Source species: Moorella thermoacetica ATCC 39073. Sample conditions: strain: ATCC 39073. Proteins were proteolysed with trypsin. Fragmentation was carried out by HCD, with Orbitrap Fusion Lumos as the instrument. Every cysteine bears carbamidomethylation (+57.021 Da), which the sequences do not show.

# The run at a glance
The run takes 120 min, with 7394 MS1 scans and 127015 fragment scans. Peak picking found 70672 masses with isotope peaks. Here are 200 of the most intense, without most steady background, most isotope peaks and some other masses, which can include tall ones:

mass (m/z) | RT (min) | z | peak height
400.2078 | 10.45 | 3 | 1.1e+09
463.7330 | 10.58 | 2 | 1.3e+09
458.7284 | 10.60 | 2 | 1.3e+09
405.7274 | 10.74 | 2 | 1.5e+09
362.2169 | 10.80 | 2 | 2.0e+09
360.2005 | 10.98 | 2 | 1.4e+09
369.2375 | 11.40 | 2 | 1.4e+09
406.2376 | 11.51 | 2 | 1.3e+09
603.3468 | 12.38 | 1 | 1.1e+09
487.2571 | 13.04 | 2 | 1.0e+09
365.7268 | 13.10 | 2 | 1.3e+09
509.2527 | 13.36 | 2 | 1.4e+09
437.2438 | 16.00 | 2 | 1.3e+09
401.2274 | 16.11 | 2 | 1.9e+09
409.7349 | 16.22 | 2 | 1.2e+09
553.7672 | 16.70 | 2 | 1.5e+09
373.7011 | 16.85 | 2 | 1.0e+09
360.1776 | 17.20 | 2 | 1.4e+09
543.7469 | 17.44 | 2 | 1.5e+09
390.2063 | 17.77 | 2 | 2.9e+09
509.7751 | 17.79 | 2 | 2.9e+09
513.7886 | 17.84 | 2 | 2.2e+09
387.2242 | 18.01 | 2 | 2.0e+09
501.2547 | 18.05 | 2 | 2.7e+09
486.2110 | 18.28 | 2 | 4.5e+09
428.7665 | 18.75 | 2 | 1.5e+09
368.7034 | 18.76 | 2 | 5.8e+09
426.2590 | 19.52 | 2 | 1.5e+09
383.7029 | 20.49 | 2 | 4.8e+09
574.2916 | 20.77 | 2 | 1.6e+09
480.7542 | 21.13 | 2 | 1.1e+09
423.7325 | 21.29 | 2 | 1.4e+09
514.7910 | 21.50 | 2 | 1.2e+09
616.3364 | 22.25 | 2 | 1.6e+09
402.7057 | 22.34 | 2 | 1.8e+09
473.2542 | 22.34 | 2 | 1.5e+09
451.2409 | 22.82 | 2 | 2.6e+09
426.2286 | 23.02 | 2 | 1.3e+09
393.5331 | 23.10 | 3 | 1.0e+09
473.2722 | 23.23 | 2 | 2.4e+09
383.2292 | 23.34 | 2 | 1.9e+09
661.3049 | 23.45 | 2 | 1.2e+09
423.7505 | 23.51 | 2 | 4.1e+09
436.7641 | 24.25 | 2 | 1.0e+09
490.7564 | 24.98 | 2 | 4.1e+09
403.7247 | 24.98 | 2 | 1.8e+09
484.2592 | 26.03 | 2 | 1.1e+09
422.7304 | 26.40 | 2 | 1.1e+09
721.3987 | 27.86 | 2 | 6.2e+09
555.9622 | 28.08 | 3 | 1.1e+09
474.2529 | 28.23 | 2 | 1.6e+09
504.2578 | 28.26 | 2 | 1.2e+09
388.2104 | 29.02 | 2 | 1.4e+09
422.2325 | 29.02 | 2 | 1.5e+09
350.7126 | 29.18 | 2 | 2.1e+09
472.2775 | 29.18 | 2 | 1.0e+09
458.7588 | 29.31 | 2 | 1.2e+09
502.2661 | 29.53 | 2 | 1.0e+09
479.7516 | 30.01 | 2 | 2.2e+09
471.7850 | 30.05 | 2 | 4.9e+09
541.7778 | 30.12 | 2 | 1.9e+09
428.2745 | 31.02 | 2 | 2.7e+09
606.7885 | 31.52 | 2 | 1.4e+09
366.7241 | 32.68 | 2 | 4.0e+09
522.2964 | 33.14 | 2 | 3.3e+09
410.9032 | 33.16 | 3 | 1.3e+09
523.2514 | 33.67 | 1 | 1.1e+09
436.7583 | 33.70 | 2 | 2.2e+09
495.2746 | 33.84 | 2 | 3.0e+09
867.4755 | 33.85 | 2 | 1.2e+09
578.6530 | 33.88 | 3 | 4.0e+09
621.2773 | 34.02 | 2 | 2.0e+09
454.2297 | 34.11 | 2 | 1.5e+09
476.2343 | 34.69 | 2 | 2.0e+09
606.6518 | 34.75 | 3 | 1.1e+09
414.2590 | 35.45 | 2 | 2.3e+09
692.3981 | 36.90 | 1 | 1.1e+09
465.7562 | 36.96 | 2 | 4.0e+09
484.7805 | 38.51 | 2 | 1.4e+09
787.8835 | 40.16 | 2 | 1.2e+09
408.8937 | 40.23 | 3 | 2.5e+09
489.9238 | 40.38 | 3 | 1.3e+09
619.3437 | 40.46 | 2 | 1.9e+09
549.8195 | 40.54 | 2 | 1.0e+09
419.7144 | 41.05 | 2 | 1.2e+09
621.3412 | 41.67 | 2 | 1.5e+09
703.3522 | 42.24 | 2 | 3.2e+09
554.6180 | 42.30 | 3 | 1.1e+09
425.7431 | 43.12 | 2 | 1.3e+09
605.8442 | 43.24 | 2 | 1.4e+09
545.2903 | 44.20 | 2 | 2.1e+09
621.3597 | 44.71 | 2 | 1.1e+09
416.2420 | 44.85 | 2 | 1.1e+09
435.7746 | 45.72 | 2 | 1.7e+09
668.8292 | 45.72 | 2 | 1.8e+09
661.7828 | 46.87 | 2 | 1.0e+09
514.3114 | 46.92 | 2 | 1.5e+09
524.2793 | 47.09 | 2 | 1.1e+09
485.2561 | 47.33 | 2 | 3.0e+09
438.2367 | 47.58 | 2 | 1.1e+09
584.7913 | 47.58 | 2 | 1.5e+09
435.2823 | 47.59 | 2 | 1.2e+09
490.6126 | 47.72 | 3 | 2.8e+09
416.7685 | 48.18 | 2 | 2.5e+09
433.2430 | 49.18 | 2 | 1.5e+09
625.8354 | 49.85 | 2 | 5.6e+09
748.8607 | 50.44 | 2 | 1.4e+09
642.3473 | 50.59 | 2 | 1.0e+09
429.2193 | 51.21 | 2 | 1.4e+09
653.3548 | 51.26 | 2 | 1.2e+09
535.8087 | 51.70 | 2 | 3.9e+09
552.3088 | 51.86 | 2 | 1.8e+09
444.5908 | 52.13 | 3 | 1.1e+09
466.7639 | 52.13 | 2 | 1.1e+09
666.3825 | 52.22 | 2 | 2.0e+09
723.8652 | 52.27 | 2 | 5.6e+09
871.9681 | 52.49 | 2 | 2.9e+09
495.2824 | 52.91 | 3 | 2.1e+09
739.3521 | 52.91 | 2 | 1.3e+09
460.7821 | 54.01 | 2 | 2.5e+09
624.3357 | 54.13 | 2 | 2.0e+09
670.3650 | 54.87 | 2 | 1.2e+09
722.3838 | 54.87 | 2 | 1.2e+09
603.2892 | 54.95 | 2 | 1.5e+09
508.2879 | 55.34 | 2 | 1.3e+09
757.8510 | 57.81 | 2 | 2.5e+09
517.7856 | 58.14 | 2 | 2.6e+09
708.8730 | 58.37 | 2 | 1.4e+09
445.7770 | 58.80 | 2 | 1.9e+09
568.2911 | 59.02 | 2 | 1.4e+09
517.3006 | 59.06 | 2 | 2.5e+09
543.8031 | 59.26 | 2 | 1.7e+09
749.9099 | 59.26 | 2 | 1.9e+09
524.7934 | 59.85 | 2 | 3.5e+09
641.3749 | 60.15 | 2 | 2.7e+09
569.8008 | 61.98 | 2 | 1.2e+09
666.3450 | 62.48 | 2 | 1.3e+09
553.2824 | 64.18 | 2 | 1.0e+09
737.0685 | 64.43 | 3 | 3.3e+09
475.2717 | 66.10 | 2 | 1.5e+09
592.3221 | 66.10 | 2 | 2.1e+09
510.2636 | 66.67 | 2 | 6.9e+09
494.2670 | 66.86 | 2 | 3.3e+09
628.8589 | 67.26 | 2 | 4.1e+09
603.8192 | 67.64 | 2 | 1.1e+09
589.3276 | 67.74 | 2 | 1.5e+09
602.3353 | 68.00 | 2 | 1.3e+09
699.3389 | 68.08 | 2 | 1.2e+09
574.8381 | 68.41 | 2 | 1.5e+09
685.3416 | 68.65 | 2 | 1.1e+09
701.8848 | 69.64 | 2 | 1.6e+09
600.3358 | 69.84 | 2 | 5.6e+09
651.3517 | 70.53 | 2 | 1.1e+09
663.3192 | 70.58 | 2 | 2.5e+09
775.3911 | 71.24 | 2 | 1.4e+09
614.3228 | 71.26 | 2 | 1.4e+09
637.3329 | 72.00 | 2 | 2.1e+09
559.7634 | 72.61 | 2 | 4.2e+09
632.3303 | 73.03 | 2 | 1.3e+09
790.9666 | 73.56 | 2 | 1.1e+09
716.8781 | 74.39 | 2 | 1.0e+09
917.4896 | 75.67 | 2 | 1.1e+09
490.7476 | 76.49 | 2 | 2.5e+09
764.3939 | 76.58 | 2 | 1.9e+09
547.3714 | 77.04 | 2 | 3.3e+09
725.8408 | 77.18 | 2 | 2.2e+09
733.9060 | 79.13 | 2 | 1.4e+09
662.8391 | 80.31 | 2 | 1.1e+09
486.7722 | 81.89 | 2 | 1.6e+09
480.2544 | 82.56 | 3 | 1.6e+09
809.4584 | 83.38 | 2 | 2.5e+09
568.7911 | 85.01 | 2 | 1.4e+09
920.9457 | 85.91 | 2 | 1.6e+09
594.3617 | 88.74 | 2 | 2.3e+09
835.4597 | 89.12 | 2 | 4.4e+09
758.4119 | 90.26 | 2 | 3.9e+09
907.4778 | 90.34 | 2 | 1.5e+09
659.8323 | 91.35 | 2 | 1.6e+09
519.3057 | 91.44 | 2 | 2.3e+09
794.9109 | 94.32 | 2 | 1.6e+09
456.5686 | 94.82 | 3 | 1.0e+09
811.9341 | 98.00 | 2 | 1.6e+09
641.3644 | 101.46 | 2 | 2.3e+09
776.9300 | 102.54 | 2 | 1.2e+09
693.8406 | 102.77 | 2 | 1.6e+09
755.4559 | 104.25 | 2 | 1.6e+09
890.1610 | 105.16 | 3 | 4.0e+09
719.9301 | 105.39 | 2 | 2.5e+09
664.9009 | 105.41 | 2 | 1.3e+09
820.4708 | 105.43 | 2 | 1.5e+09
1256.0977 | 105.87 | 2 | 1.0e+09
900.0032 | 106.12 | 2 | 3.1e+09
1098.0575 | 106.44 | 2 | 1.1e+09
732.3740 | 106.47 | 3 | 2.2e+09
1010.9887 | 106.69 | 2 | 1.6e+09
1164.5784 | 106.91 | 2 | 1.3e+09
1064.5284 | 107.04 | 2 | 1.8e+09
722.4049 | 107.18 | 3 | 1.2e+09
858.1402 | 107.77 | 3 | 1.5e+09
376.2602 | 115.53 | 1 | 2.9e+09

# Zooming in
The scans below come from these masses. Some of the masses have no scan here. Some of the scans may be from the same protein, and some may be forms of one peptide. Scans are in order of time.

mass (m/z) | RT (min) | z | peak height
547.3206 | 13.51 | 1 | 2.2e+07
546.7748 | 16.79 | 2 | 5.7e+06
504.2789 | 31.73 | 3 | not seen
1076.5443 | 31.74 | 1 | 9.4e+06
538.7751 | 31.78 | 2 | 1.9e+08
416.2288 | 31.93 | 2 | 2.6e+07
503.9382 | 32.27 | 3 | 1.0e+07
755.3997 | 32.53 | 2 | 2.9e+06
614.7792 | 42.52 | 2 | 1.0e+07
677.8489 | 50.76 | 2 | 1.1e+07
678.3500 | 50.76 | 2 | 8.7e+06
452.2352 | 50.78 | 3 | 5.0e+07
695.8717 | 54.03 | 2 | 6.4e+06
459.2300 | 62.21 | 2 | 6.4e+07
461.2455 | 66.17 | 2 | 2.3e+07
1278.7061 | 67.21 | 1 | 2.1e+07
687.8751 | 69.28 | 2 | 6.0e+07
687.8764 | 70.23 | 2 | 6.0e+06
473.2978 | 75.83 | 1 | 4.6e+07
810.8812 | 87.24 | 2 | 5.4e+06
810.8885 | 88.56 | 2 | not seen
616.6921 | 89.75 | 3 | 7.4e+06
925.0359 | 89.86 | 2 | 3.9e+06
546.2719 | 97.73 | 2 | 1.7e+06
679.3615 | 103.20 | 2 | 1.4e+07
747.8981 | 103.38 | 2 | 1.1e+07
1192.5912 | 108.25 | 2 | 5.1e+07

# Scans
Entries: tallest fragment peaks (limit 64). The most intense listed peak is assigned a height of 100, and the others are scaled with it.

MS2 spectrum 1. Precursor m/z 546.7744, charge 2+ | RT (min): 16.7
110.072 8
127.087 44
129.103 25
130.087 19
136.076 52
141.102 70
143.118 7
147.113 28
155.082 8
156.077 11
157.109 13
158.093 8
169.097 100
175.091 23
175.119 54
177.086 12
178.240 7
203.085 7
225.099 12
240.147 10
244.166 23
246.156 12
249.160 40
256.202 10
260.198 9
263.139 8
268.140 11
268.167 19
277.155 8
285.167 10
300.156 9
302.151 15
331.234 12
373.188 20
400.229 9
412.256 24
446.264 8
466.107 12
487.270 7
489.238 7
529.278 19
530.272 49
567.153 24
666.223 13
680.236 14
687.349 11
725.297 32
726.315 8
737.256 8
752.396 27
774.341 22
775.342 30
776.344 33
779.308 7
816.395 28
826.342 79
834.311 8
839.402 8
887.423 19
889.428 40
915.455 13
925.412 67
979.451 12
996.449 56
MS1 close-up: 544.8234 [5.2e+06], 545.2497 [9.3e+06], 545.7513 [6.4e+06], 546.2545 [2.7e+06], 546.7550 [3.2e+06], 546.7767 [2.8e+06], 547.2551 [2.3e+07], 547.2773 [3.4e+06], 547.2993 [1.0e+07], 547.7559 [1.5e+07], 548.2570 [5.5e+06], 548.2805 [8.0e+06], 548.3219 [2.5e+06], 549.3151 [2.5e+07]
Candidate peptides:
* LYEQM[+15.9949]PAPK	very high, 99%
Ion assignments: y1-H2O = 129.103; y1-NH3 = 130.087; immonium Y = 136.076; y1 = 147.113; y2 = 244.166; a2 = 249.160; b2 = 277.155; y4 = 412.256; y6 = 687.349; y7-CH4SO = 752.396; y7 = 816.395; y8-CH4SO = 915.455; y8 = 979.451

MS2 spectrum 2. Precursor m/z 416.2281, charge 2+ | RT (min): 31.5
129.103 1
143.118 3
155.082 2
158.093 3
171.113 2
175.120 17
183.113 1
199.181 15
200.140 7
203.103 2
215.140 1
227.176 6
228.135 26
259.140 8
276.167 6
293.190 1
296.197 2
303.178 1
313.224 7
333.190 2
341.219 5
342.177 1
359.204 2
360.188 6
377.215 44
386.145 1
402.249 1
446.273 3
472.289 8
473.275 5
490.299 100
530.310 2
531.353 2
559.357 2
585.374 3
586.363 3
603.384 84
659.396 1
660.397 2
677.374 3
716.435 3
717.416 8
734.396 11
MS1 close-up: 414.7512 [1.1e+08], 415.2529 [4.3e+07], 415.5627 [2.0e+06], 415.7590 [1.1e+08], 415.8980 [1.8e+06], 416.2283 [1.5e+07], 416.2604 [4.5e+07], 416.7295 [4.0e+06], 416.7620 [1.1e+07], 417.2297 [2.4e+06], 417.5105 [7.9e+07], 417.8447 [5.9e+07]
Candidate peptides:
* PGFQLNR	moderate, 80%
Ion assignments: b2 = 155.082; y1-NH3 = 158.093; y1 = 175.120; y3 = 402.249; y4 = 530.310; y5 = 677.374; y6 = 734.396

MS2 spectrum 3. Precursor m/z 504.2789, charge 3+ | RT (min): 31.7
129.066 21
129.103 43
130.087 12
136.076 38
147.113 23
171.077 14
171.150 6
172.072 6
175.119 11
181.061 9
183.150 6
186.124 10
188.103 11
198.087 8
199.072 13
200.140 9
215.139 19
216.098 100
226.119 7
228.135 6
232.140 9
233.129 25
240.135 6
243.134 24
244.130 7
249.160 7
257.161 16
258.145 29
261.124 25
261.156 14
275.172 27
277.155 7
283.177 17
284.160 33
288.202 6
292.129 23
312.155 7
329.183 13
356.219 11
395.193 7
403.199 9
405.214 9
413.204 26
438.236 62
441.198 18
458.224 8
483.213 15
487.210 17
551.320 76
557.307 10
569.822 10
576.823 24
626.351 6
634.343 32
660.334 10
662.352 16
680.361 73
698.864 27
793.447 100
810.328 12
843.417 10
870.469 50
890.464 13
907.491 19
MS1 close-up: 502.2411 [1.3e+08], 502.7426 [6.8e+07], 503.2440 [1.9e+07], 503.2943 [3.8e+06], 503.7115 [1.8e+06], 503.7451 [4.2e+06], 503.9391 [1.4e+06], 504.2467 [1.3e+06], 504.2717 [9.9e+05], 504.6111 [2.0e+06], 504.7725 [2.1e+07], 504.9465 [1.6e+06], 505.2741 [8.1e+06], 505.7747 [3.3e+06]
Candidate peptides:
* LEESRPQLPVEGR with an M+1 precursor	low, 60%
Ion assignments: y1 = 175.119; a2 = 215.139; y2 = 232.140; b2 = 243.134; b4-H2O = 441.198; y5 = 557.307; y10^2 = 569.822; y11^2 = 634.343; y12^2 = 698.864

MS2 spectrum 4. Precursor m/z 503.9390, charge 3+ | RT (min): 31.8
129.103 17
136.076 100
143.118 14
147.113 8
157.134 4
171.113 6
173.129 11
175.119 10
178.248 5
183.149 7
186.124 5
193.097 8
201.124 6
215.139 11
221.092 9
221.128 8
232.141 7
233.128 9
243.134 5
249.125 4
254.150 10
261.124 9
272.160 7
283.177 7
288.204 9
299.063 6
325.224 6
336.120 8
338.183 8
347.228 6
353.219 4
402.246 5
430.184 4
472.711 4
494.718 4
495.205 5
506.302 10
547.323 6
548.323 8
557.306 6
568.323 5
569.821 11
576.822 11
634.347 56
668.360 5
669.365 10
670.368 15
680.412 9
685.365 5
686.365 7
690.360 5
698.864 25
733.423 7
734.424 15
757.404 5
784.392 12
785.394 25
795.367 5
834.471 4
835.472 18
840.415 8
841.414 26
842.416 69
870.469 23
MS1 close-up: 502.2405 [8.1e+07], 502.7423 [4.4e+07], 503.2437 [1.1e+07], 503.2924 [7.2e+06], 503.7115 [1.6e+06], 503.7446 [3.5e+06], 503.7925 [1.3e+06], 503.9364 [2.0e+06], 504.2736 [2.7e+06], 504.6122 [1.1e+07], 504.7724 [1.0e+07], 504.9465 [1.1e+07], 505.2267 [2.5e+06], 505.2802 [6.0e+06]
Candidate peptides:
* LEESRPQLPVEGR	very high, 99%
Ion assignments: y1 = 175.119; a2 = 215.139; y2 = 232.141; b2 = 243.134; y5 = 557.306; y10^2 = 569.821; y11^2 = 634.347; y12^2 = 698.864; b7 = 840.415
Likely also present: GLTVSSTAIR/2 at m/z 502.79, with b2 = 171.113; b3 = 272.160; y2 = 288.204; y5 = 547.323; y7 = 733.423; y8 = 834.471

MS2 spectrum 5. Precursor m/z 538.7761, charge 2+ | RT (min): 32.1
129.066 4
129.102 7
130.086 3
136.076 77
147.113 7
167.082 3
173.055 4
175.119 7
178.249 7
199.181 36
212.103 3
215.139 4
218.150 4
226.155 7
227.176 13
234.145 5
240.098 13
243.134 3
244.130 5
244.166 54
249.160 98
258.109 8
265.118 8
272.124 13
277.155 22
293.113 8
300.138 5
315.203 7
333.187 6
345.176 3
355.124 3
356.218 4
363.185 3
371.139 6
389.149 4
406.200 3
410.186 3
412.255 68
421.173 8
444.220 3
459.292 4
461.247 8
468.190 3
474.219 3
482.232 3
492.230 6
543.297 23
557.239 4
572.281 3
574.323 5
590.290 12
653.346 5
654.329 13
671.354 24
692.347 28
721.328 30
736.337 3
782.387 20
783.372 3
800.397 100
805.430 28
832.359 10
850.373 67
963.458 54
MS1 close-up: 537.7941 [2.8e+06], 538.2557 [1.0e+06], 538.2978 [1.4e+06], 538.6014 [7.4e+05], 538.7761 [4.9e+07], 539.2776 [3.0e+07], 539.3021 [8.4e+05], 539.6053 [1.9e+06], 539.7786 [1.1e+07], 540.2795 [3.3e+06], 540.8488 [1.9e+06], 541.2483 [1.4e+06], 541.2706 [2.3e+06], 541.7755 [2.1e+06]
Compared with scan 1, this peptide measures about 16.00 Da lighter. Recurring here: scan 1's b2, y1, y2 and y4. Shifted by that mass: scan 1's y6 to 671.354, y7 to 800.397, y8 to 963.458.
Candidate peptides:
* LYEQMPAPK	very high, 99%
Ion assignments: y1-H2O = 129.102; y1-NH3 = 130.086; immonium Y = 136.076; y1 = 147.113; y2-H2O = 226.155; internal-EQ-H2O = 240.098; y2 = 244.166; a2 = 249.160; internal-EQ = 258.109; internal-YE-CO = 265.118; b2 = 277.155; internal-YE = 293.113; internal-MPA = 300.138; y3 = 315.203; internal-EQM-H2O = 371.139; internal-EQM = 389.149; b3 = 406.200; y4 = 412.255; internal-YEQ = 421.173; y8^2 = 482.232; y5 = 543.297; y6-NH3 = 654.329; y6 = 671.354; y7-H2O = 782.387; y7-NH3 = 783.372; y7 = 800.397; y8 = 963.458

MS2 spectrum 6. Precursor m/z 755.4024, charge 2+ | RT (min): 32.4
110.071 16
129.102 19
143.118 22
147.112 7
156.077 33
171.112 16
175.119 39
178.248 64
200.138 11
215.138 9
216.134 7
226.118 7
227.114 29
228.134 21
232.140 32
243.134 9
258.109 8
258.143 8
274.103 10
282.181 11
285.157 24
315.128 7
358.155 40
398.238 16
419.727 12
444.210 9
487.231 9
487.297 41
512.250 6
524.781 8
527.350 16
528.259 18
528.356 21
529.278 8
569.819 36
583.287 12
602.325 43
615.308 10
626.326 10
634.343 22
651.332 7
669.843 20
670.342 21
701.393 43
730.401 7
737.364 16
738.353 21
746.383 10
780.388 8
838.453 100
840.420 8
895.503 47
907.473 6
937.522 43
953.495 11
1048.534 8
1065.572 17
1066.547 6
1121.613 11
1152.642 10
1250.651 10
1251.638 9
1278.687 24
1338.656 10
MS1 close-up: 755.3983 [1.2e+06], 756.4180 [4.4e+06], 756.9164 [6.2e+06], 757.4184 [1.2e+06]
Same neutral mass as scan 4, in a different charge state. Recurring here: scan 4's b2, b7, y1, y2, y10^2 and y11^2.
Candidate peptides:
* LEESRPQLPVEGR	high, 95%
Ion assignments: y1 = 175.119; a2 = 215.138; y2 = 232.140; b2 = 243.134; y10^2 = 569.819; b5 = 615.308; y11^2 = 634.343; b7 = 840.420; y8 = 895.503; b8 = 953.495; y10-NH3 = 1121.613; y11-NH3 = 1250.651
Likely also present: GLSGEQVHVDAAAVR/2 at m/z 754.89, with b2 = 171.112; b3 = 258.143; b5 = 444.210; y5 = 487.297; y6 = 602.325; y7 = 701.393; y8 = 838.453; y9 = 937.522; y12 = 1251.638

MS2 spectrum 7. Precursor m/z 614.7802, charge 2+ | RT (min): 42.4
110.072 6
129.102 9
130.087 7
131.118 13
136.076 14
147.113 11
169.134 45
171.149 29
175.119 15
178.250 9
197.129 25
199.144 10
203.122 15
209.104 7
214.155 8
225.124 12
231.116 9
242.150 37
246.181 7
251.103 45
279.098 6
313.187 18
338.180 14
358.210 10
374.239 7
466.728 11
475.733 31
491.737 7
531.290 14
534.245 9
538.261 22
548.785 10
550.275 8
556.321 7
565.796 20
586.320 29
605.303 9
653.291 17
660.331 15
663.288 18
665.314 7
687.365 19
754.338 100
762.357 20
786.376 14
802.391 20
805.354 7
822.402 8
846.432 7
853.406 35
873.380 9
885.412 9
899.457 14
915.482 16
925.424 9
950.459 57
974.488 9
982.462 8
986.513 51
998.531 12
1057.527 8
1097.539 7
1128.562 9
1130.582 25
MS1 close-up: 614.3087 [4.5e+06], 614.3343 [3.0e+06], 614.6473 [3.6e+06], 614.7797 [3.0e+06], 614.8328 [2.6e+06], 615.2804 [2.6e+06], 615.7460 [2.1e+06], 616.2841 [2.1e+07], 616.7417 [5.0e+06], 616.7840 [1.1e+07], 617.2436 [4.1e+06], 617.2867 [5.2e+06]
Candidate peptides:
* DYPVTDAEYR	very high, 99%
Ion assignments: immonium Y = 136.076; y1 = 175.119; a2 = 251.103; b2 = 279.098; y2 = 338.180; y8-H2O^2 = 466.728; y8^2 = 475.733; y4 = 538.261; y5 = 653.291; y6 = 754.338; y7 = 853.406; y8 = 950.459
Likely also present: IQALDTPDNLK/2 at m/z 614.33, with y1 = 147.113; b2 = 242.150; b3 = 313.187; y3 = 374.239; y5 = 586.320; y6 = 687.365; y7 = 802.391; y8 = 915.482; y9 = 986.513

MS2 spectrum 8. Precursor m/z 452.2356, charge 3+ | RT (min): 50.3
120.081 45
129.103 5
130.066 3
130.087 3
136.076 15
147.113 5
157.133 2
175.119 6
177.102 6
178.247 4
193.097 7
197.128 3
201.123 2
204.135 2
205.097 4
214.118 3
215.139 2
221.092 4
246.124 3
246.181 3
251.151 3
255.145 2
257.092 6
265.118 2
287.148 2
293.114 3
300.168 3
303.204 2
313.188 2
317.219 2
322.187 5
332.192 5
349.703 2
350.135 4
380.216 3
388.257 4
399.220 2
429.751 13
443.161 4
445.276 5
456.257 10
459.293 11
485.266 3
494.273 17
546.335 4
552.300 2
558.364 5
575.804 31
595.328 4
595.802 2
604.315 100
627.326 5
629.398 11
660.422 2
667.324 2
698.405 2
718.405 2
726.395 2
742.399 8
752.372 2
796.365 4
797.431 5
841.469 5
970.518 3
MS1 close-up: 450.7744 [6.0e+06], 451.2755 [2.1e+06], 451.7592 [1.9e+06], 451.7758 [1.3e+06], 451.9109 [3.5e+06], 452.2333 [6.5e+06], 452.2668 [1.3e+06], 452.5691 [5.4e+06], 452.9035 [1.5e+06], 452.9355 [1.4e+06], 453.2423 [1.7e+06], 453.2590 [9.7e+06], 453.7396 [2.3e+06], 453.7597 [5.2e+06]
Candidate peptides:
* FGYEVFRPSPR	very high, 99%
Ion assignments: immonium F = 120.081; immonium Y = 136.076; y1 = 175.119; a2 = 177.102; internal-GY-CO = 193.097; b2 = 205.097; internal-GY = 221.092; y2-NH3 = 255.145; internal-YE-CO = 265.118; internal-YE = 293.114; internal-GYE = 350.135; y6^2 = 380.216; y7^2 = 429.751; y4 = 456.257; y8-H2O^2 = 485.266; y8^2 = 494.273; y9^2 = 575.804; y5-NH3 = 595.328; y10-NH3^2 = 595.802; y10^2 = 604.315; y6-NH3 = 742.399; y7-NH3 = 841.469; y8-NH3 = 970.518
Likely also present: LHAMVDEVAAAVK/3 at m/z 451.91, with y1 = 147.113; y2 = 246.181; b2 = 251.151; y3 = 317.219; b3 = 322.187; y4 = 388.257; y5 = 459.293; b5 = 552.300; y6 = 558.364; b6 = 667.324; b7 = 796.365

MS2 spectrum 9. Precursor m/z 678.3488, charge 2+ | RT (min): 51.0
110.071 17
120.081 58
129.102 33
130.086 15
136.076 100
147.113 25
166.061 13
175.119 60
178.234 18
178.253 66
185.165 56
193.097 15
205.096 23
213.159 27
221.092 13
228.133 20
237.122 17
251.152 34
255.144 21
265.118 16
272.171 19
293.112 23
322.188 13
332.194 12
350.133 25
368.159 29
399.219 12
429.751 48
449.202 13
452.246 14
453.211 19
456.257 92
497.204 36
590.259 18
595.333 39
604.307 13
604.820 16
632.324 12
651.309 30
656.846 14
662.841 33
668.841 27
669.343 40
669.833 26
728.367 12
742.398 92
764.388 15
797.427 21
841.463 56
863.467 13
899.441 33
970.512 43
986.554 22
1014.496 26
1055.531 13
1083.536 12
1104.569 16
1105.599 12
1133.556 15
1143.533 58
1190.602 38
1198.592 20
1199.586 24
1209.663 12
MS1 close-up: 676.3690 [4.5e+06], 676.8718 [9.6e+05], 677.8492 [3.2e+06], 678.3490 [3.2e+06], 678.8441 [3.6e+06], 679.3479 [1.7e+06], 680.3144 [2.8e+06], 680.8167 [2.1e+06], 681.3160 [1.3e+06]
Candidate peptides:
* FGYEVFRPSPR with an M+1 precursor	very high, 99%
Ion assignments: immonium F = 120.081; immonium Y = 136.076; y1 = 175.119; internal-GY-CO = 193.097; b2 = 205.096; internal-GY = 221.092; y2-NH3 = 255.144; internal-YE-CO = 265.118; y2 = 272.171; internal-YE = 293.112; internal-GYE = 350.133; b3 = 368.159; y7^2 = 429.751; internal-GYEV = 449.202; y4 = 456.257; b4 = 497.204; y5-NH3 = 595.333; y10^2 = 604.307; p-H2O^2 = 668.841; p-NH3^2 = 669.343; y6-NH3 = 742.398; y7-NH3 = 841.463; b7 = 899.441; y8-NH3 = 970.512; a9 = 1055.531; b9 = 1083.536; y9-NH3 = 1133.556; y10-NH3 = 1190.602

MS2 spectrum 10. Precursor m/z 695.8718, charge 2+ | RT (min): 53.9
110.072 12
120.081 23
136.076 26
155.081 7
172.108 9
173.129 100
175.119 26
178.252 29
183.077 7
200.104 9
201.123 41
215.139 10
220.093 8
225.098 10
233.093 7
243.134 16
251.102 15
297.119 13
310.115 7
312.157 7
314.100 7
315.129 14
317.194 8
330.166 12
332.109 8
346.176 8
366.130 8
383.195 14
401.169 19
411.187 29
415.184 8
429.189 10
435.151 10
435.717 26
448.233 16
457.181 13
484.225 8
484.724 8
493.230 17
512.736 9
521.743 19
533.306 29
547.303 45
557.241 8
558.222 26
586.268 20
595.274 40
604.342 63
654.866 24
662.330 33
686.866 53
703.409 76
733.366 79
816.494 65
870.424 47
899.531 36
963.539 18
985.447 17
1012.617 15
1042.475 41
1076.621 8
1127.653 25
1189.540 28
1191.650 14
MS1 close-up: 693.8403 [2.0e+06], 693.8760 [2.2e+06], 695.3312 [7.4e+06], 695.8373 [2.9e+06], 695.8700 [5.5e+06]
Candidate peptides:
* QADLM[+15.9949]IVAGTVTR	very high, 99%
Ion assignments: a2 = 172.108; y1 = 175.119; b2-NH3 = 183.077; b2 = 200.104; b3-H2O = 297.119; b3 = 315.129; b4-NH3 = 411.187; y5 = 533.306; b5-H2O = 557.241; b5-NH3 = 558.222; y6 = 604.342; p-H2O^2 = 686.866; y7 = 703.409; y8 = 816.494; y9-CH4SO = 899.531; y9 = 963.539; y10-CH4SO = 1012.617; y10 = 1076.621; y11 = 1191.650

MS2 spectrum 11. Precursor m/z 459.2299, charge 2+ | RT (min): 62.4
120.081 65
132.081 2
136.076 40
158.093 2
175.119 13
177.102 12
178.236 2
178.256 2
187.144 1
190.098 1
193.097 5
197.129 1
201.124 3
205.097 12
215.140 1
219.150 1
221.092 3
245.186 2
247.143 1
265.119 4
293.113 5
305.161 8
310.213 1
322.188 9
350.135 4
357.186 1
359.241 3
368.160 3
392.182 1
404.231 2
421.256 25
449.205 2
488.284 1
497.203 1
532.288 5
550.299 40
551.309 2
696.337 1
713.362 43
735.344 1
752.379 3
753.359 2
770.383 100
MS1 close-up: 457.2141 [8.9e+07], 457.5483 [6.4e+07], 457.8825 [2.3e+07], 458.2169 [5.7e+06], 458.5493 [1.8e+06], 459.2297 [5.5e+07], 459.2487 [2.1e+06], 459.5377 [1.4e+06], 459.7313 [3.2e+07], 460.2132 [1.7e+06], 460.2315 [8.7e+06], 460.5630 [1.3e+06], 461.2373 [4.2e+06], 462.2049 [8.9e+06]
Against scan 8, the neutral mass is about 437.24 Da lighter. The peaks in common include scan 8's b2 and y1. Shifted by that mass, divided by the ion's charge: that scan's y9^2 to 357.186 (y5^2 here).
Candidate peptides:
* FGYEVFR	very high, 99%
Ion assignments: immonium F = 120.081; immonium Y = 136.076; y1-NH3 = 158.093; y1 = 175.119; a2 = 177.102; internal-GY-CO = 193.097; b2 = 205.097; internal-VF-CO = 219.150; internal-GY = 221.092; internal-VF = 247.143; internal-YE-CO = 265.119; internal-YE = 293.113; y2-NH3 = 305.161; y2 = 322.188; internal-GYE = 350.135; y5^2 = 357.186; b3 = 368.160; internal-YEV = 392.182; y3-NH3 = 404.231; y3 = 421.256; internal-GYEV = 449.205; b4 = 497.203; y4-H2O = 532.288; y4 = 550.299; y5-NH3 = 696.337; y5 = 713.362; y6-H2O = 752.379; y6-NH3 = 753.359; y6 = 770.383

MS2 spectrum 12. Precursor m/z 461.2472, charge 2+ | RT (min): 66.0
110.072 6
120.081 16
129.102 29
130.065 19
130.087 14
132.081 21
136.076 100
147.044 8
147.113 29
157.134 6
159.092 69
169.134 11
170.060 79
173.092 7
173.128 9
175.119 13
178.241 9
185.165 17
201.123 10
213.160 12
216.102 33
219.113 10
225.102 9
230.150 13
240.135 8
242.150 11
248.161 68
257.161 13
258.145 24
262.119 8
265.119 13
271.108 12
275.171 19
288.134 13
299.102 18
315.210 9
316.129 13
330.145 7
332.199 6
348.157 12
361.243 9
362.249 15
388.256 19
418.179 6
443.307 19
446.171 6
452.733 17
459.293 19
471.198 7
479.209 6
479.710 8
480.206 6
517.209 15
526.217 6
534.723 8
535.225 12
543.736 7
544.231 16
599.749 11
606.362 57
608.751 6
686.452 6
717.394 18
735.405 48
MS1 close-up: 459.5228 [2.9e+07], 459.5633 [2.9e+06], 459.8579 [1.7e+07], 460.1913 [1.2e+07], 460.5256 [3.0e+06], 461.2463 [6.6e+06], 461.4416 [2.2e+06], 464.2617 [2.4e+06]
Candidate peptides:
* WEFALQK	very high, 99%
Ion assignments: immonium F = 120.081; y1-H2O = 129.102; y1-NH3 = 130.087; y1 = 147.113; immonium W = 159.092; y4^2 = 230.150; y2-H2O = 257.161; y2-NH3 = 258.145; y2 = 275.171; a2 = 288.134; b2 = 316.129; internal-EFA-H2O = 330.145; internal-FAL = 332.199; internal-EFA = 348.157; y3 = 388.256; p-NH3^2 = 452.733; y4 = 459.293; y5 = 606.362; y6-H2O = 717.394; y6 = 735.405

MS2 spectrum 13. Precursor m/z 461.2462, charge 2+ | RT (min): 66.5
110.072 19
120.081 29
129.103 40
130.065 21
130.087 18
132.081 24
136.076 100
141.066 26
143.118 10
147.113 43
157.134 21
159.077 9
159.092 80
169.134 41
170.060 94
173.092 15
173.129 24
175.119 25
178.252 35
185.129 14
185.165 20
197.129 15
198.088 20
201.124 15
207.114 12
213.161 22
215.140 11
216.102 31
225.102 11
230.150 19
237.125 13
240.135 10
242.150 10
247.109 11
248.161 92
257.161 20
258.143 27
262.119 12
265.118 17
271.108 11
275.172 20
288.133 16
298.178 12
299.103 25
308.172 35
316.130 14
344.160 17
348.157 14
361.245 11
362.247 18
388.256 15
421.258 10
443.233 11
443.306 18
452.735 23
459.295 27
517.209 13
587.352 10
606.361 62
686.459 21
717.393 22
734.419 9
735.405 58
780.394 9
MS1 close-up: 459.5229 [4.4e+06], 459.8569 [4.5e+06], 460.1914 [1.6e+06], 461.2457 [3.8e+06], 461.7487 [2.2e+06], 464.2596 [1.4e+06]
The same precursor as scan 12 and at about the same time. The peaks in common include scan 12's b2, y1, y2, y3, y4, y4^2, y5 and y6.
Candidate peptides:
* WEFALQK	very high, 99%
Ion assignments: immonium F = 120.081; y1-H2O = 129.103; y1-NH3 = 130.087; y1 = 147.113; immonium W = 159.092; y4^2 = 230.150; y2-H2O = 257.161; y2-NH3 = 258.143; y2 = 275.172; a2 = 288.133; b2 = 316.130; internal-EFA = 348.157; y3 = 388.256; p-NH3^2 = 452.735; y4 = 459.295; y5 = 606.361; y6-H2O = 717.393; y6 = 735.405

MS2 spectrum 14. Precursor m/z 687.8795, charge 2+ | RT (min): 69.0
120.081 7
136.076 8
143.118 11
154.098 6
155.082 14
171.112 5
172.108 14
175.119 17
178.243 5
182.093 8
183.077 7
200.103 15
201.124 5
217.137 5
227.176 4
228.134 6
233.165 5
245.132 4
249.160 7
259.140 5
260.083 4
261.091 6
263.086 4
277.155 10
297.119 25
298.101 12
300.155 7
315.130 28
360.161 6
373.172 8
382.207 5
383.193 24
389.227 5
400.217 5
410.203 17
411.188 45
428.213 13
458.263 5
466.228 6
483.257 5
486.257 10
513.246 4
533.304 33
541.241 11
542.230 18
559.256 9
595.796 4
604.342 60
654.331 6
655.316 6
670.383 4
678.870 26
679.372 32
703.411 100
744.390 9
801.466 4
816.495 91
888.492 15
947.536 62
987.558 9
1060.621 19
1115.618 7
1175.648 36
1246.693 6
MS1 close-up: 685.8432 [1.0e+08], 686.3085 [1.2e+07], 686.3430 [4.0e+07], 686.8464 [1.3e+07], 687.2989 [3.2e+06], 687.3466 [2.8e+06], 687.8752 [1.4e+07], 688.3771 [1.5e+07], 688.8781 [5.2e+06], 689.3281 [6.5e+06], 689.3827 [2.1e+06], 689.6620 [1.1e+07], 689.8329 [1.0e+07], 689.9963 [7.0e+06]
Relative to scan 10, the neutral mass is about 15.98 Da lighter. Shared peaks include that scan's b2, b3, y1, y5, y6, y7 and y8. Moved by the same mass: scan 10's y9 to 947.536, y10 to 1060.621, y11 to 1175.648.
Candidate peptides:
* QADLMIVAGTVTR	high, 90%
Ion assignments: internal-VA-CO = 143.118; internal-VA = 171.112; a2 = 172.108; y1 = 175.119; b2-H2O = 182.093; b2-NH3 = 183.077; b2 = 200.103; internal-TV = 201.124; internal-LM-CO = 217.137; internal-VAG = 228.134; internal-LM = 245.132; y2-NH3 = 259.140; b3-H2O = 297.119; b3-NH3 = 298.101; internal-ADL = 300.155; b3 = 315.130; internal-DLM = 360.161; a4 = 400.217; b4-H2O = 410.203; b4-NH3 = 411.188; b4 = 428.213; y5 = 533.304; b5-H2O = 541.241; b5-NH3 = 542.230; b5 = 559.256; y6 = 604.342; b6-H2O = 654.331; b6-NH3 = 655.316; p-H2O^2 = 678.870; p-H2O^2 iso1 = 679.372; y7 = 703.411; y8 = 816.495; y9 = 947.536; y10 = 1060.621; y11 = 1175.648; y12 = 1246.693

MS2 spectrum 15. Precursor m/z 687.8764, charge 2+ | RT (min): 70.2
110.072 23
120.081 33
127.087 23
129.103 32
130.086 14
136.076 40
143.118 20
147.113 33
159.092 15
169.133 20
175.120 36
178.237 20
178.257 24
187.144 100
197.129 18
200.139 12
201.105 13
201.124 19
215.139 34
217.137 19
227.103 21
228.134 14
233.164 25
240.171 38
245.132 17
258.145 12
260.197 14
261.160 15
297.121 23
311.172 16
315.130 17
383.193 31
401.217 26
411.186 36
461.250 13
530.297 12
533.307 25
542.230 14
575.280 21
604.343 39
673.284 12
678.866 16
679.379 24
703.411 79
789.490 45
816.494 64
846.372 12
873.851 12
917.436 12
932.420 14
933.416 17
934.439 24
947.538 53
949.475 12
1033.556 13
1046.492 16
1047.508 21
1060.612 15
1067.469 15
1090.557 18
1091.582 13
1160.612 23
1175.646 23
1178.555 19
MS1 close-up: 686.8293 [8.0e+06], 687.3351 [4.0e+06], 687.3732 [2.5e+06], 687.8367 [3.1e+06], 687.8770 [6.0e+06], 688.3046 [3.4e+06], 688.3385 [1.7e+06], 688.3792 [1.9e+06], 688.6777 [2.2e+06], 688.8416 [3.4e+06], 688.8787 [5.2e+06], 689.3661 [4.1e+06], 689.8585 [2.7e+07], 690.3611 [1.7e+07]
The same precursor as scan 14. The peaks in common include scan 14's y1, y5, y6, y7, y8, y9, y10 and y11.
Candidate peptides:
* QADLMIVAGTVTR	very high, 99%
Ion assignments: y1 = 175.120; internal-VAG = 228.134; internal-GTV = 258.145; b3-H2O = 297.121; b3 = 315.130; b4-NH3 = 411.186; y5 = 533.307; b5-NH3 = 542.230; y6 = 604.343; p-H2O^2 = 678.866; y7 = 703.411; y8 = 816.494; y9 = 947.538; y10 = 1060.612; y11 = 1175.646

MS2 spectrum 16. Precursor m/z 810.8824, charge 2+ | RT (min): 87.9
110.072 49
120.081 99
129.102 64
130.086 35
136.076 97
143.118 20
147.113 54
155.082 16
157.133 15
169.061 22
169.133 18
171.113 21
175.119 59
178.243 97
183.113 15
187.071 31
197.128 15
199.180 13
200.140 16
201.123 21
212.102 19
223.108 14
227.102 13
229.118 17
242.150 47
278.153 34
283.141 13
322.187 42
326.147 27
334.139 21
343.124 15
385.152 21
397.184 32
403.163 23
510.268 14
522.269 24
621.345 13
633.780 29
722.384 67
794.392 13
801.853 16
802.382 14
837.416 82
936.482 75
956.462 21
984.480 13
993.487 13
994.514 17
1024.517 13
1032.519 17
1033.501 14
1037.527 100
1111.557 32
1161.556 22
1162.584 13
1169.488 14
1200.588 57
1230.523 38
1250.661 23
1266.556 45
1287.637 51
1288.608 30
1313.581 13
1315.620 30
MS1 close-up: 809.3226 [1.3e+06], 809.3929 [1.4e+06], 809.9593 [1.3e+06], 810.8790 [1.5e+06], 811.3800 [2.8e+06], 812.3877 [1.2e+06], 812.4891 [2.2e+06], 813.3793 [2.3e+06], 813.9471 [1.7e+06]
Candidate peptides:
* EGFSYTVDTVAEFR	very high, 99%
Ion assignments: immonium F = 120.081; immonium Y = 136.076; internal-VA-CO = 143.118; b2-H2O = 169.061; internal-VA = 171.113; y1 = 175.119; internal-TV-H2O = 183.113; b2 = 187.071; internal-TV = 201.123; y2 = 322.187; b3 = 334.139; b4-H2O = 403.163; y9-H2O^2 = 510.268; y4 = 522.269; y5 = 621.345; y6 = 722.384; y7 = 837.416; y8 = 936.482; y9 = 1037.527; y10 = 1200.588; y11 = 1287.637

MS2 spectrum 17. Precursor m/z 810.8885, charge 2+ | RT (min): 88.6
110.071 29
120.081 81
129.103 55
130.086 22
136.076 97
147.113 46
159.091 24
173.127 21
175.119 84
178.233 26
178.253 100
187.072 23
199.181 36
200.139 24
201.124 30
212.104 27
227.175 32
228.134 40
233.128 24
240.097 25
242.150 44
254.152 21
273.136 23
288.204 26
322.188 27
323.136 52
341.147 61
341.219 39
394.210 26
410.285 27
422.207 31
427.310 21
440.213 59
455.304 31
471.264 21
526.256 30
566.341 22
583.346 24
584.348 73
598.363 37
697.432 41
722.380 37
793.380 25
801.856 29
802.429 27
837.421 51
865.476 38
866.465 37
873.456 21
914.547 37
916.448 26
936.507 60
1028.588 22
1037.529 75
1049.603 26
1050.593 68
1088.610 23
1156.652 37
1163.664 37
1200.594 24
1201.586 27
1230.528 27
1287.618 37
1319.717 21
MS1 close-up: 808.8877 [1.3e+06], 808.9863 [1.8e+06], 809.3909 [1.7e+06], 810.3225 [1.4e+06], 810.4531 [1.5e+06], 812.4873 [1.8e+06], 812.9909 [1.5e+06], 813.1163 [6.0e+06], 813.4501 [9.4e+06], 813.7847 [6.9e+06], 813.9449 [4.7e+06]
The same precursor as scan 16. Recurring here: that scan's b2, y1, y2, y6, y9, y10 and y11.
Candidate peptides:
* EGFSYTVDTVAEFR	high, 90%
Ion assignments: immonium F = 120.081; immonium Y = 136.076; y1 = 175.119; b2 = 187.072; y2 = 322.188; y6 = 722.380; y9 = 1037.529; y10 = 1200.594; y11 = 1287.618

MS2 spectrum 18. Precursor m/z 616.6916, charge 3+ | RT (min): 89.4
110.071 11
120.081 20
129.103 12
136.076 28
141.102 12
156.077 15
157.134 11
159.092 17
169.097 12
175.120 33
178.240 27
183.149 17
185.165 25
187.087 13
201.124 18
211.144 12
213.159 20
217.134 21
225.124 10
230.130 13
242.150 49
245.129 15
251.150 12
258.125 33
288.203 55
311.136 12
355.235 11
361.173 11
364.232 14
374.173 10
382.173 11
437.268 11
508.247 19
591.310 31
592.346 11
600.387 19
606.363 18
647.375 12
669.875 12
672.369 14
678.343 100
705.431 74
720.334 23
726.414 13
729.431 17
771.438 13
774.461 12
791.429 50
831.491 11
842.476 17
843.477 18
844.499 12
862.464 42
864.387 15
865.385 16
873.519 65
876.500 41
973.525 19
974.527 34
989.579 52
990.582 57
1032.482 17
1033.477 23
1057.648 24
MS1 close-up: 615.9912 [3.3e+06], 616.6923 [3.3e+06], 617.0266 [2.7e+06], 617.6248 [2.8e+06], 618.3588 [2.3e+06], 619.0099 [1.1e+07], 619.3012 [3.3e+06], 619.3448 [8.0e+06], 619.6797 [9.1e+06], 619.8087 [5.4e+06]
Candidate peptides:
* IHLIEVPALAISSTDIR	very high, 99%
Ion assignments: immonium H = 110.071; y1 = 175.120; b2 = 251.150; y2 = 288.203; b3 = 364.232; b8^2 = 437.268; y5 = 591.310; b5 = 606.363; y6 = 678.343; b6 = 705.431; y7 = 791.429; y8 = 862.464; b8 = 873.519; b10 = 1057.648
Likely also present: IQIFEGVVIGR/2 at m/z 615.87, with b2 = 242.150; b3 = 355.235; y6 = 600.387; y7 = 729.431; y8 = 876.500; y9 = 989.579

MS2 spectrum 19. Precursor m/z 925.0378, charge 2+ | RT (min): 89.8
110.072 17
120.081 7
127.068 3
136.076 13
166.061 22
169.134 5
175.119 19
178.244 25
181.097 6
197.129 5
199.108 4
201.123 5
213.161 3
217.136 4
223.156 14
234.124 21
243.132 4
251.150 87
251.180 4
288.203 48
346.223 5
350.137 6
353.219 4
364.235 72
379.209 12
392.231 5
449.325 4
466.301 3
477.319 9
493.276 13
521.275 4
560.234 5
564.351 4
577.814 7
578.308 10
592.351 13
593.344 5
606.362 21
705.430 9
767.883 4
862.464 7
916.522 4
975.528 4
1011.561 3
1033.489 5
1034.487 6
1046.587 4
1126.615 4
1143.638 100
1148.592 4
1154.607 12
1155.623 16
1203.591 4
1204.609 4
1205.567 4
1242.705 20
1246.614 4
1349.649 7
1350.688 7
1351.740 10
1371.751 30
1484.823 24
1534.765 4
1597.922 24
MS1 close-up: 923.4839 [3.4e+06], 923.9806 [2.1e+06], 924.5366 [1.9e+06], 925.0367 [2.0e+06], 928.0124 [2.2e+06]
Candidate peptides:
* IHLIEVPALAISSTDIR with an M+1 precursor	very high, 99%
Ion assignments: immonium H = 110.072; internal-VP-CO = 169.134; y1 = 175.119; internal-VP = 197.129; internal-IS = 201.123; a2 = 223.156; internal-IE = 243.132; b2 = 251.150; y2 = 288.203; b3-H2O = 346.223; internal-PALA = 353.219; b3 = 364.235; a4 = 449.325; internal-PALAI = 466.301; b4 = 477.319; internal-HLIE = 493.276; b5 = 606.362; b6 = 705.430; y8 = 862.464; y10 = 1046.587; y11-NH3 = 1126.615; y11 = 1143.638; y12 = 1242.705; y13 = 1371.751; y14 = 1484.823; y15 = 1597.922

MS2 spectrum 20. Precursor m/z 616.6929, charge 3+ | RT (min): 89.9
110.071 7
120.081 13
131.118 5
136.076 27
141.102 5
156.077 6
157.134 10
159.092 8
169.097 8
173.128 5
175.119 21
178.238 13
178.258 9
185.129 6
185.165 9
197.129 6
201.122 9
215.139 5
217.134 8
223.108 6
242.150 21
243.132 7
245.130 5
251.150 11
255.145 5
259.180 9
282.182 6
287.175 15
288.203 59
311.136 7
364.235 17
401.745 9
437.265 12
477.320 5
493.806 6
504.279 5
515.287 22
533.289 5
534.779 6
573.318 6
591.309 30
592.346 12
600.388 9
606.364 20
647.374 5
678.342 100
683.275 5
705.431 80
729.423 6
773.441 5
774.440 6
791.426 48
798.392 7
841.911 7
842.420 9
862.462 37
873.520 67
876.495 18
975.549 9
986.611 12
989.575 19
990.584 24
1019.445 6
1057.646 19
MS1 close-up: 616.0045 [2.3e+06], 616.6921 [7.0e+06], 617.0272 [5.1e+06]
Same precursor as scan 18 and at about the same time. The peaks in common include scan 18's b8^2, b10, y1, y2, y5, y6, y7 and y8.
Candidate peptides:
* IHLIEVPALAISSTDIR	very high, 99%
Ion assignments: immonium H = 110.071; internal-PA-CO = 141.102; internal-AL-CO = 157.134; internal-PA = 169.097; internal-IS-CO = 173.128; y1 = 175.119; internal-AL = 185.129; internal-VP = 197.129; internal-IS = 201.122; b2 = 251.150; internal-PAL = 282.182; y2 = 288.203; b3 = 364.235; b7^2 = 401.745; b8^2 = 437.265; b4 = 477.320; b9^2 = 493.806; y4 = 504.279; y10-NH3^2 = 515.287; y5 = 591.309; b5 = 606.364; y6 = 678.342; b6 = 705.431; y7 = 791.426; y8 = 862.462; b8 = 873.520; y9 = 975.549; b9 = 986.611; b10 = 1057.646

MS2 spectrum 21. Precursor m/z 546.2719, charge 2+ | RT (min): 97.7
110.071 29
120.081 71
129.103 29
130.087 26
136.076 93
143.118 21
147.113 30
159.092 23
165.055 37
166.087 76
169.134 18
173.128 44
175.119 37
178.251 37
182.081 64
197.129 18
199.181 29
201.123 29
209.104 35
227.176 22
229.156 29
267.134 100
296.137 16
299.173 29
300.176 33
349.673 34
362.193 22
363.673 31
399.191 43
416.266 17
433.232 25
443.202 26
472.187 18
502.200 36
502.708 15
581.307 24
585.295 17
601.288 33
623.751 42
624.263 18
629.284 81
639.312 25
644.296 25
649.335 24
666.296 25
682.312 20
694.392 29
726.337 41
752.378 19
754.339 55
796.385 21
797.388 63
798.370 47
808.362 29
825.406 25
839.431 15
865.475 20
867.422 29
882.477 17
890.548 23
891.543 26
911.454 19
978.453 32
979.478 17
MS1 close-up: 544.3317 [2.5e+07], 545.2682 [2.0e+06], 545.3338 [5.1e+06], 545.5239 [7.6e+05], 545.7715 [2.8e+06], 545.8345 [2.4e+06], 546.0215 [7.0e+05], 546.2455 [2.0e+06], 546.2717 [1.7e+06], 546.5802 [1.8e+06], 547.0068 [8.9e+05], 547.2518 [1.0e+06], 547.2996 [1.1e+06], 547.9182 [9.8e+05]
Candidate peptides:
* AHSFWPVTF	very high, 99%
Ion assignments: immonium H = 110.071; immonium F = 120.081; immonium W = 159.092; y1 = 166.087; b2 = 209.104; y2 = 267.134; b3 = 296.137; b6^2 = 363.673; b4 = 443.202; a5 = 601.288; b5 = 629.284; y5 = 649.335; b6 = 726.337; b7 = 825.406

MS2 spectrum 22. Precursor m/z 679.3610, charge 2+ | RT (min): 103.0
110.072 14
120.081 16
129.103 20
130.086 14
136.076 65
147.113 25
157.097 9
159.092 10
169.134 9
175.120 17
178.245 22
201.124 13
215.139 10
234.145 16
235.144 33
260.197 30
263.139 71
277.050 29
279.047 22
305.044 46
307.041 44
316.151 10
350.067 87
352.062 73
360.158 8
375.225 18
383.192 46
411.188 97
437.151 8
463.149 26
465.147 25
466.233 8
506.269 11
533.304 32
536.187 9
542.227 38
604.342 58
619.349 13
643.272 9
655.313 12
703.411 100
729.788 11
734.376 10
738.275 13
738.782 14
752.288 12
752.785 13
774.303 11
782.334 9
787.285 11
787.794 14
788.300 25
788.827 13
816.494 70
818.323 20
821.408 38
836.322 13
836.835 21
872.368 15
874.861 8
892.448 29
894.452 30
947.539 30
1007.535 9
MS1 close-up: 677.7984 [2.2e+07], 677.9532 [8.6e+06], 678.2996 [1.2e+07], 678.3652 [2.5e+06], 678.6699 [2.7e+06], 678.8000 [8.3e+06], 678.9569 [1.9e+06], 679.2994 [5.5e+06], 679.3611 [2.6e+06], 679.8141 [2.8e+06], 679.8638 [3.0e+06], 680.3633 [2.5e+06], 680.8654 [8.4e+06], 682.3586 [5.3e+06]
Relative to scan 15, this peptide measures about 17.03 Da lighter. Recurring here: that scan's y1, y5, y6, y7, y8 and y9.
Candidate peptides:
* [-17.0265]-QADLMIVAGTVTR	very high, 99%
Ion assignments: y1 = 175.120; internal-DLM = 360.158; a4 = 383.192; b4 = 411.188; y5 = 533.304; b5 = 542.227; y6 = 604.342; b6 = 655.313; y7 = 703.411; y8 = 816.494; y9 = 947.539

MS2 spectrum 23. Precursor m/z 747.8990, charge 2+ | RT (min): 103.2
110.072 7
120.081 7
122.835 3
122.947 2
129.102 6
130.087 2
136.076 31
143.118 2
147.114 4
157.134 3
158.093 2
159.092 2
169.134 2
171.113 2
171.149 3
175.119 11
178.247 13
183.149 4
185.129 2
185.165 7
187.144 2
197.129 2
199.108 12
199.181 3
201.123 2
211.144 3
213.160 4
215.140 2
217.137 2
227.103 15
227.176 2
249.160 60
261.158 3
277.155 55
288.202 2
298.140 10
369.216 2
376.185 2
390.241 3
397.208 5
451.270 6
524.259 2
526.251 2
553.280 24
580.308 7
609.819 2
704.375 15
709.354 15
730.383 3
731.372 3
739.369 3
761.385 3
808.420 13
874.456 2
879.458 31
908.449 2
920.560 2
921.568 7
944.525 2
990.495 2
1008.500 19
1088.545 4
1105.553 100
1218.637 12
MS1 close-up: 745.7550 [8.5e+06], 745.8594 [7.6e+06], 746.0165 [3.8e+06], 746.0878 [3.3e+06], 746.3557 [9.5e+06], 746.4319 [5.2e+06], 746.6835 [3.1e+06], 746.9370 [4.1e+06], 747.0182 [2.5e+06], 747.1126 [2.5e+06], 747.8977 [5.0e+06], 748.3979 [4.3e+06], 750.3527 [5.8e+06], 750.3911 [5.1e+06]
Candidate peptides:
* YLLPEAVEEYIR	very high, 99%
Ion assignments: immonium Y = 136.076; internal-AV-CO = 143.118; y1-NH3 = 158.093; internal-AV = 171.113; y1 = 175.119; internal-LP-CO = 183.149; internal-PE-CO = 199.108; internal-LL-CO = 199.181; internal-LP = 211.144; internal-PE = 227.103; internal-LL = 227.176; a2 = 249.160; b2 = 277.155; y2 = 288.202; internal-PEA = 298.140; b3 = 390.241; internal-PEAV = 397.208; y3 = 451.270; internal-PEAVE = 526.251; y9^2 = 553.280; y4 = 580.308; y10^2 = 609.819; y5 = 709.354; y6 = 808.420; y7 = 879.458; y8-H2O = 990.495; y8 = 1008.500; y9 = 1105.553; y10 = 1218.637

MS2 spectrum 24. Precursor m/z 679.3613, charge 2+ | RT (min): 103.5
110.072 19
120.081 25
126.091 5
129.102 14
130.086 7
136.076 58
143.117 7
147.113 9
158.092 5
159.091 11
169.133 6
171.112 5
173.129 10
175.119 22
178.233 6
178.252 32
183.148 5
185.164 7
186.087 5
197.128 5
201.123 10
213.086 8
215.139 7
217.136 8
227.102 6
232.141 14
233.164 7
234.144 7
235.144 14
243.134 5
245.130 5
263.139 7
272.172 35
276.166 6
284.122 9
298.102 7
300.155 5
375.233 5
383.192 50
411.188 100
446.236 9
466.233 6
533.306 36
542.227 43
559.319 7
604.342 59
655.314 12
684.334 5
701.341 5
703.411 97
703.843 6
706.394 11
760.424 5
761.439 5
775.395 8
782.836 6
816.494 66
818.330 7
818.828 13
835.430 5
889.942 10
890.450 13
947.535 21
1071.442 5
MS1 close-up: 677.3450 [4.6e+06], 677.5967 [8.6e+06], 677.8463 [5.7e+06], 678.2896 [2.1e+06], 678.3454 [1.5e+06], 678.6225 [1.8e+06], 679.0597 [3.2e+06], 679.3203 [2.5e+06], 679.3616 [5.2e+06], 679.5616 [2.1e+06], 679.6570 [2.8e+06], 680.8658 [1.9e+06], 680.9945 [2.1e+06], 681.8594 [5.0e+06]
Same precursor as scan 22. Recurring here: scan 22's b5, b6, y1, y5, y6, y7, y8 and y9.
Candidate peptides:
* [-17.0265]-QADLMIVAGTVTR	very high, 99%
Ion assignments: internal-VA-CO = 143.117; y1-NH3 = 158.092; internal-VA = 171.112; internal-TV-CO = 173.129; y1 = 175.119; internal-TV = 201.123; internal-LM-CO = 217.136; internal-LM = 245.130; y2 = 276.166; b3 = 298.102; internal-ADL = 300.155; y3 = 375.233; a4 = 383.192; b4 = 411.188; y5 = 533.306; b5 = 542.227; y6 = 604.342; b6 = 655.314; y7 = 703.411; y8 = 816.494; y9 = 947.535

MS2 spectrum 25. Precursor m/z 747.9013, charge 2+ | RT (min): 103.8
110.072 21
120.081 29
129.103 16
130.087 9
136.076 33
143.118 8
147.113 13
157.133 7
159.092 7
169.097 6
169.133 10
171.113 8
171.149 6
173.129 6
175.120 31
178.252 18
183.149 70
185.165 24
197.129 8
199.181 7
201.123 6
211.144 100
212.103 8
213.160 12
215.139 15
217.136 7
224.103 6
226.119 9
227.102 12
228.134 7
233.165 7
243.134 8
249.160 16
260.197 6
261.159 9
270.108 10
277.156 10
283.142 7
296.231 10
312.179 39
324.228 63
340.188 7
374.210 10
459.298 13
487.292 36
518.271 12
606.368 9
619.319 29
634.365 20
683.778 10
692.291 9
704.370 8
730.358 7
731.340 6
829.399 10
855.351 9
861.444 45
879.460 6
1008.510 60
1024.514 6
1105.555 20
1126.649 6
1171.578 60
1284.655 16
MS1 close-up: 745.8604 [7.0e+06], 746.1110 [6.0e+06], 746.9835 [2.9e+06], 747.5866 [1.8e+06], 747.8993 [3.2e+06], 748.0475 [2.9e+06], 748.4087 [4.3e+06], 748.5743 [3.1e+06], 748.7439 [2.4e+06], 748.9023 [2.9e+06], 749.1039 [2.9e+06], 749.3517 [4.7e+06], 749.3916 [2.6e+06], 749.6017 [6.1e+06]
The same precursor as scan 23. Recurring here: that scan's b2, y1, y7, y8 and y9.
Candidate peptides:
* YLLPEAVEEYIR	high, 90%
Ion assignments: immonium Y = 136.076; y1 = 175.120; a2 = 249.160; b2 = 277.156; internal-LLP = 324.228; internal-LPE = 340.188; a4 = 459.298; b4 = 487.292; y7-H2O = 861.444; y7 = 879.460; y8 = 1008.510; y9 = 1105.555

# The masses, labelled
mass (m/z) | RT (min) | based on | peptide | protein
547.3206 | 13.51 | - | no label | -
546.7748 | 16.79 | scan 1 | LYEQM[+15.9949]PAPK | nuoB
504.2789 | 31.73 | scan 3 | LEESRPQLPVEGR with an M+1 precursor (uncertain) | nadD, if the peptide is right
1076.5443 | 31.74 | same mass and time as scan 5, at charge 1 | LYEQMPAPK | nuoB
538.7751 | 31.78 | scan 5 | LYEQMPAPK | nuoB
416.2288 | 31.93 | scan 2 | PGFQLNR (uncertain) | nadD, if the peptide is right
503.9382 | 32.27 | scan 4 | LEESRPQLPVEGR | nadD
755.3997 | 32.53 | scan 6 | LEESRPQLPVEGR | nadD
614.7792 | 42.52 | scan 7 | DYPVTDAEYR | nadD
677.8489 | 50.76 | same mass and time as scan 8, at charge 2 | FGYEVFRPSPR | nuoB
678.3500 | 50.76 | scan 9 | FGYEVFRPSPR with an M+1 precursor | nuoB
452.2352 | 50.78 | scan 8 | FGYEVFRPSPR | nuoB
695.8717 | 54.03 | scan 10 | QADLM[+15.9949]IVAGTVTR | nuoB
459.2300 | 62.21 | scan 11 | FGYEVFR | nuoB
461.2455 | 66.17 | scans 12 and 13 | WEFALQK | nadD
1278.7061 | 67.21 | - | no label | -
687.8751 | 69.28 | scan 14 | QADLMIVAGTVTR | nuoB
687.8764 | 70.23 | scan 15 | QADLMIVAGTVTR | nuoB
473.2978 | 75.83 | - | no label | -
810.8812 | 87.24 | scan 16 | EGFSYTVDTVAEFR | nadD
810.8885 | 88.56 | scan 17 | EGFSYTVDTVAEFR | nadD
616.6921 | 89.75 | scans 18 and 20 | IHLIEVPALAISSTDIR | nadD
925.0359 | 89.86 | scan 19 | IHLIEVPALAISSTDIR with an M+1 precursor | nadD
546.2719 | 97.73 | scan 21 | AHSFWPVTF | nuoB
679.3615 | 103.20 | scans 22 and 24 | [-17.0265]-QADLMIVAGTVTR | nuoB
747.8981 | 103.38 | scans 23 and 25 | YLLPEAVEEYIR | nadD
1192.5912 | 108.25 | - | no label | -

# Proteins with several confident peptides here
- Scans 1, 5, 8, 9, 10, 11, 14, 15, 21, 22 and 24: 5 peptides of NADH-quinone oxidoreductase subunit B (nuoB, Q2RJU6). These scans cover residues 31-39, 61-84 and 93-101 of its 166 residues.
- Scans 4, 6, 7, 12, 13, 16, 17, 18, 19, 20, 23 and 25: 6 peptides of Probable nicotinate-nucleotide adenylyltransferase (nadD, Q2RKZ5). These scans cover residues 33-39, 53-62, 86-99, 148-160, 163-179 and 190-201 of its 217 residues. Scans 2 and 3 may belong here too.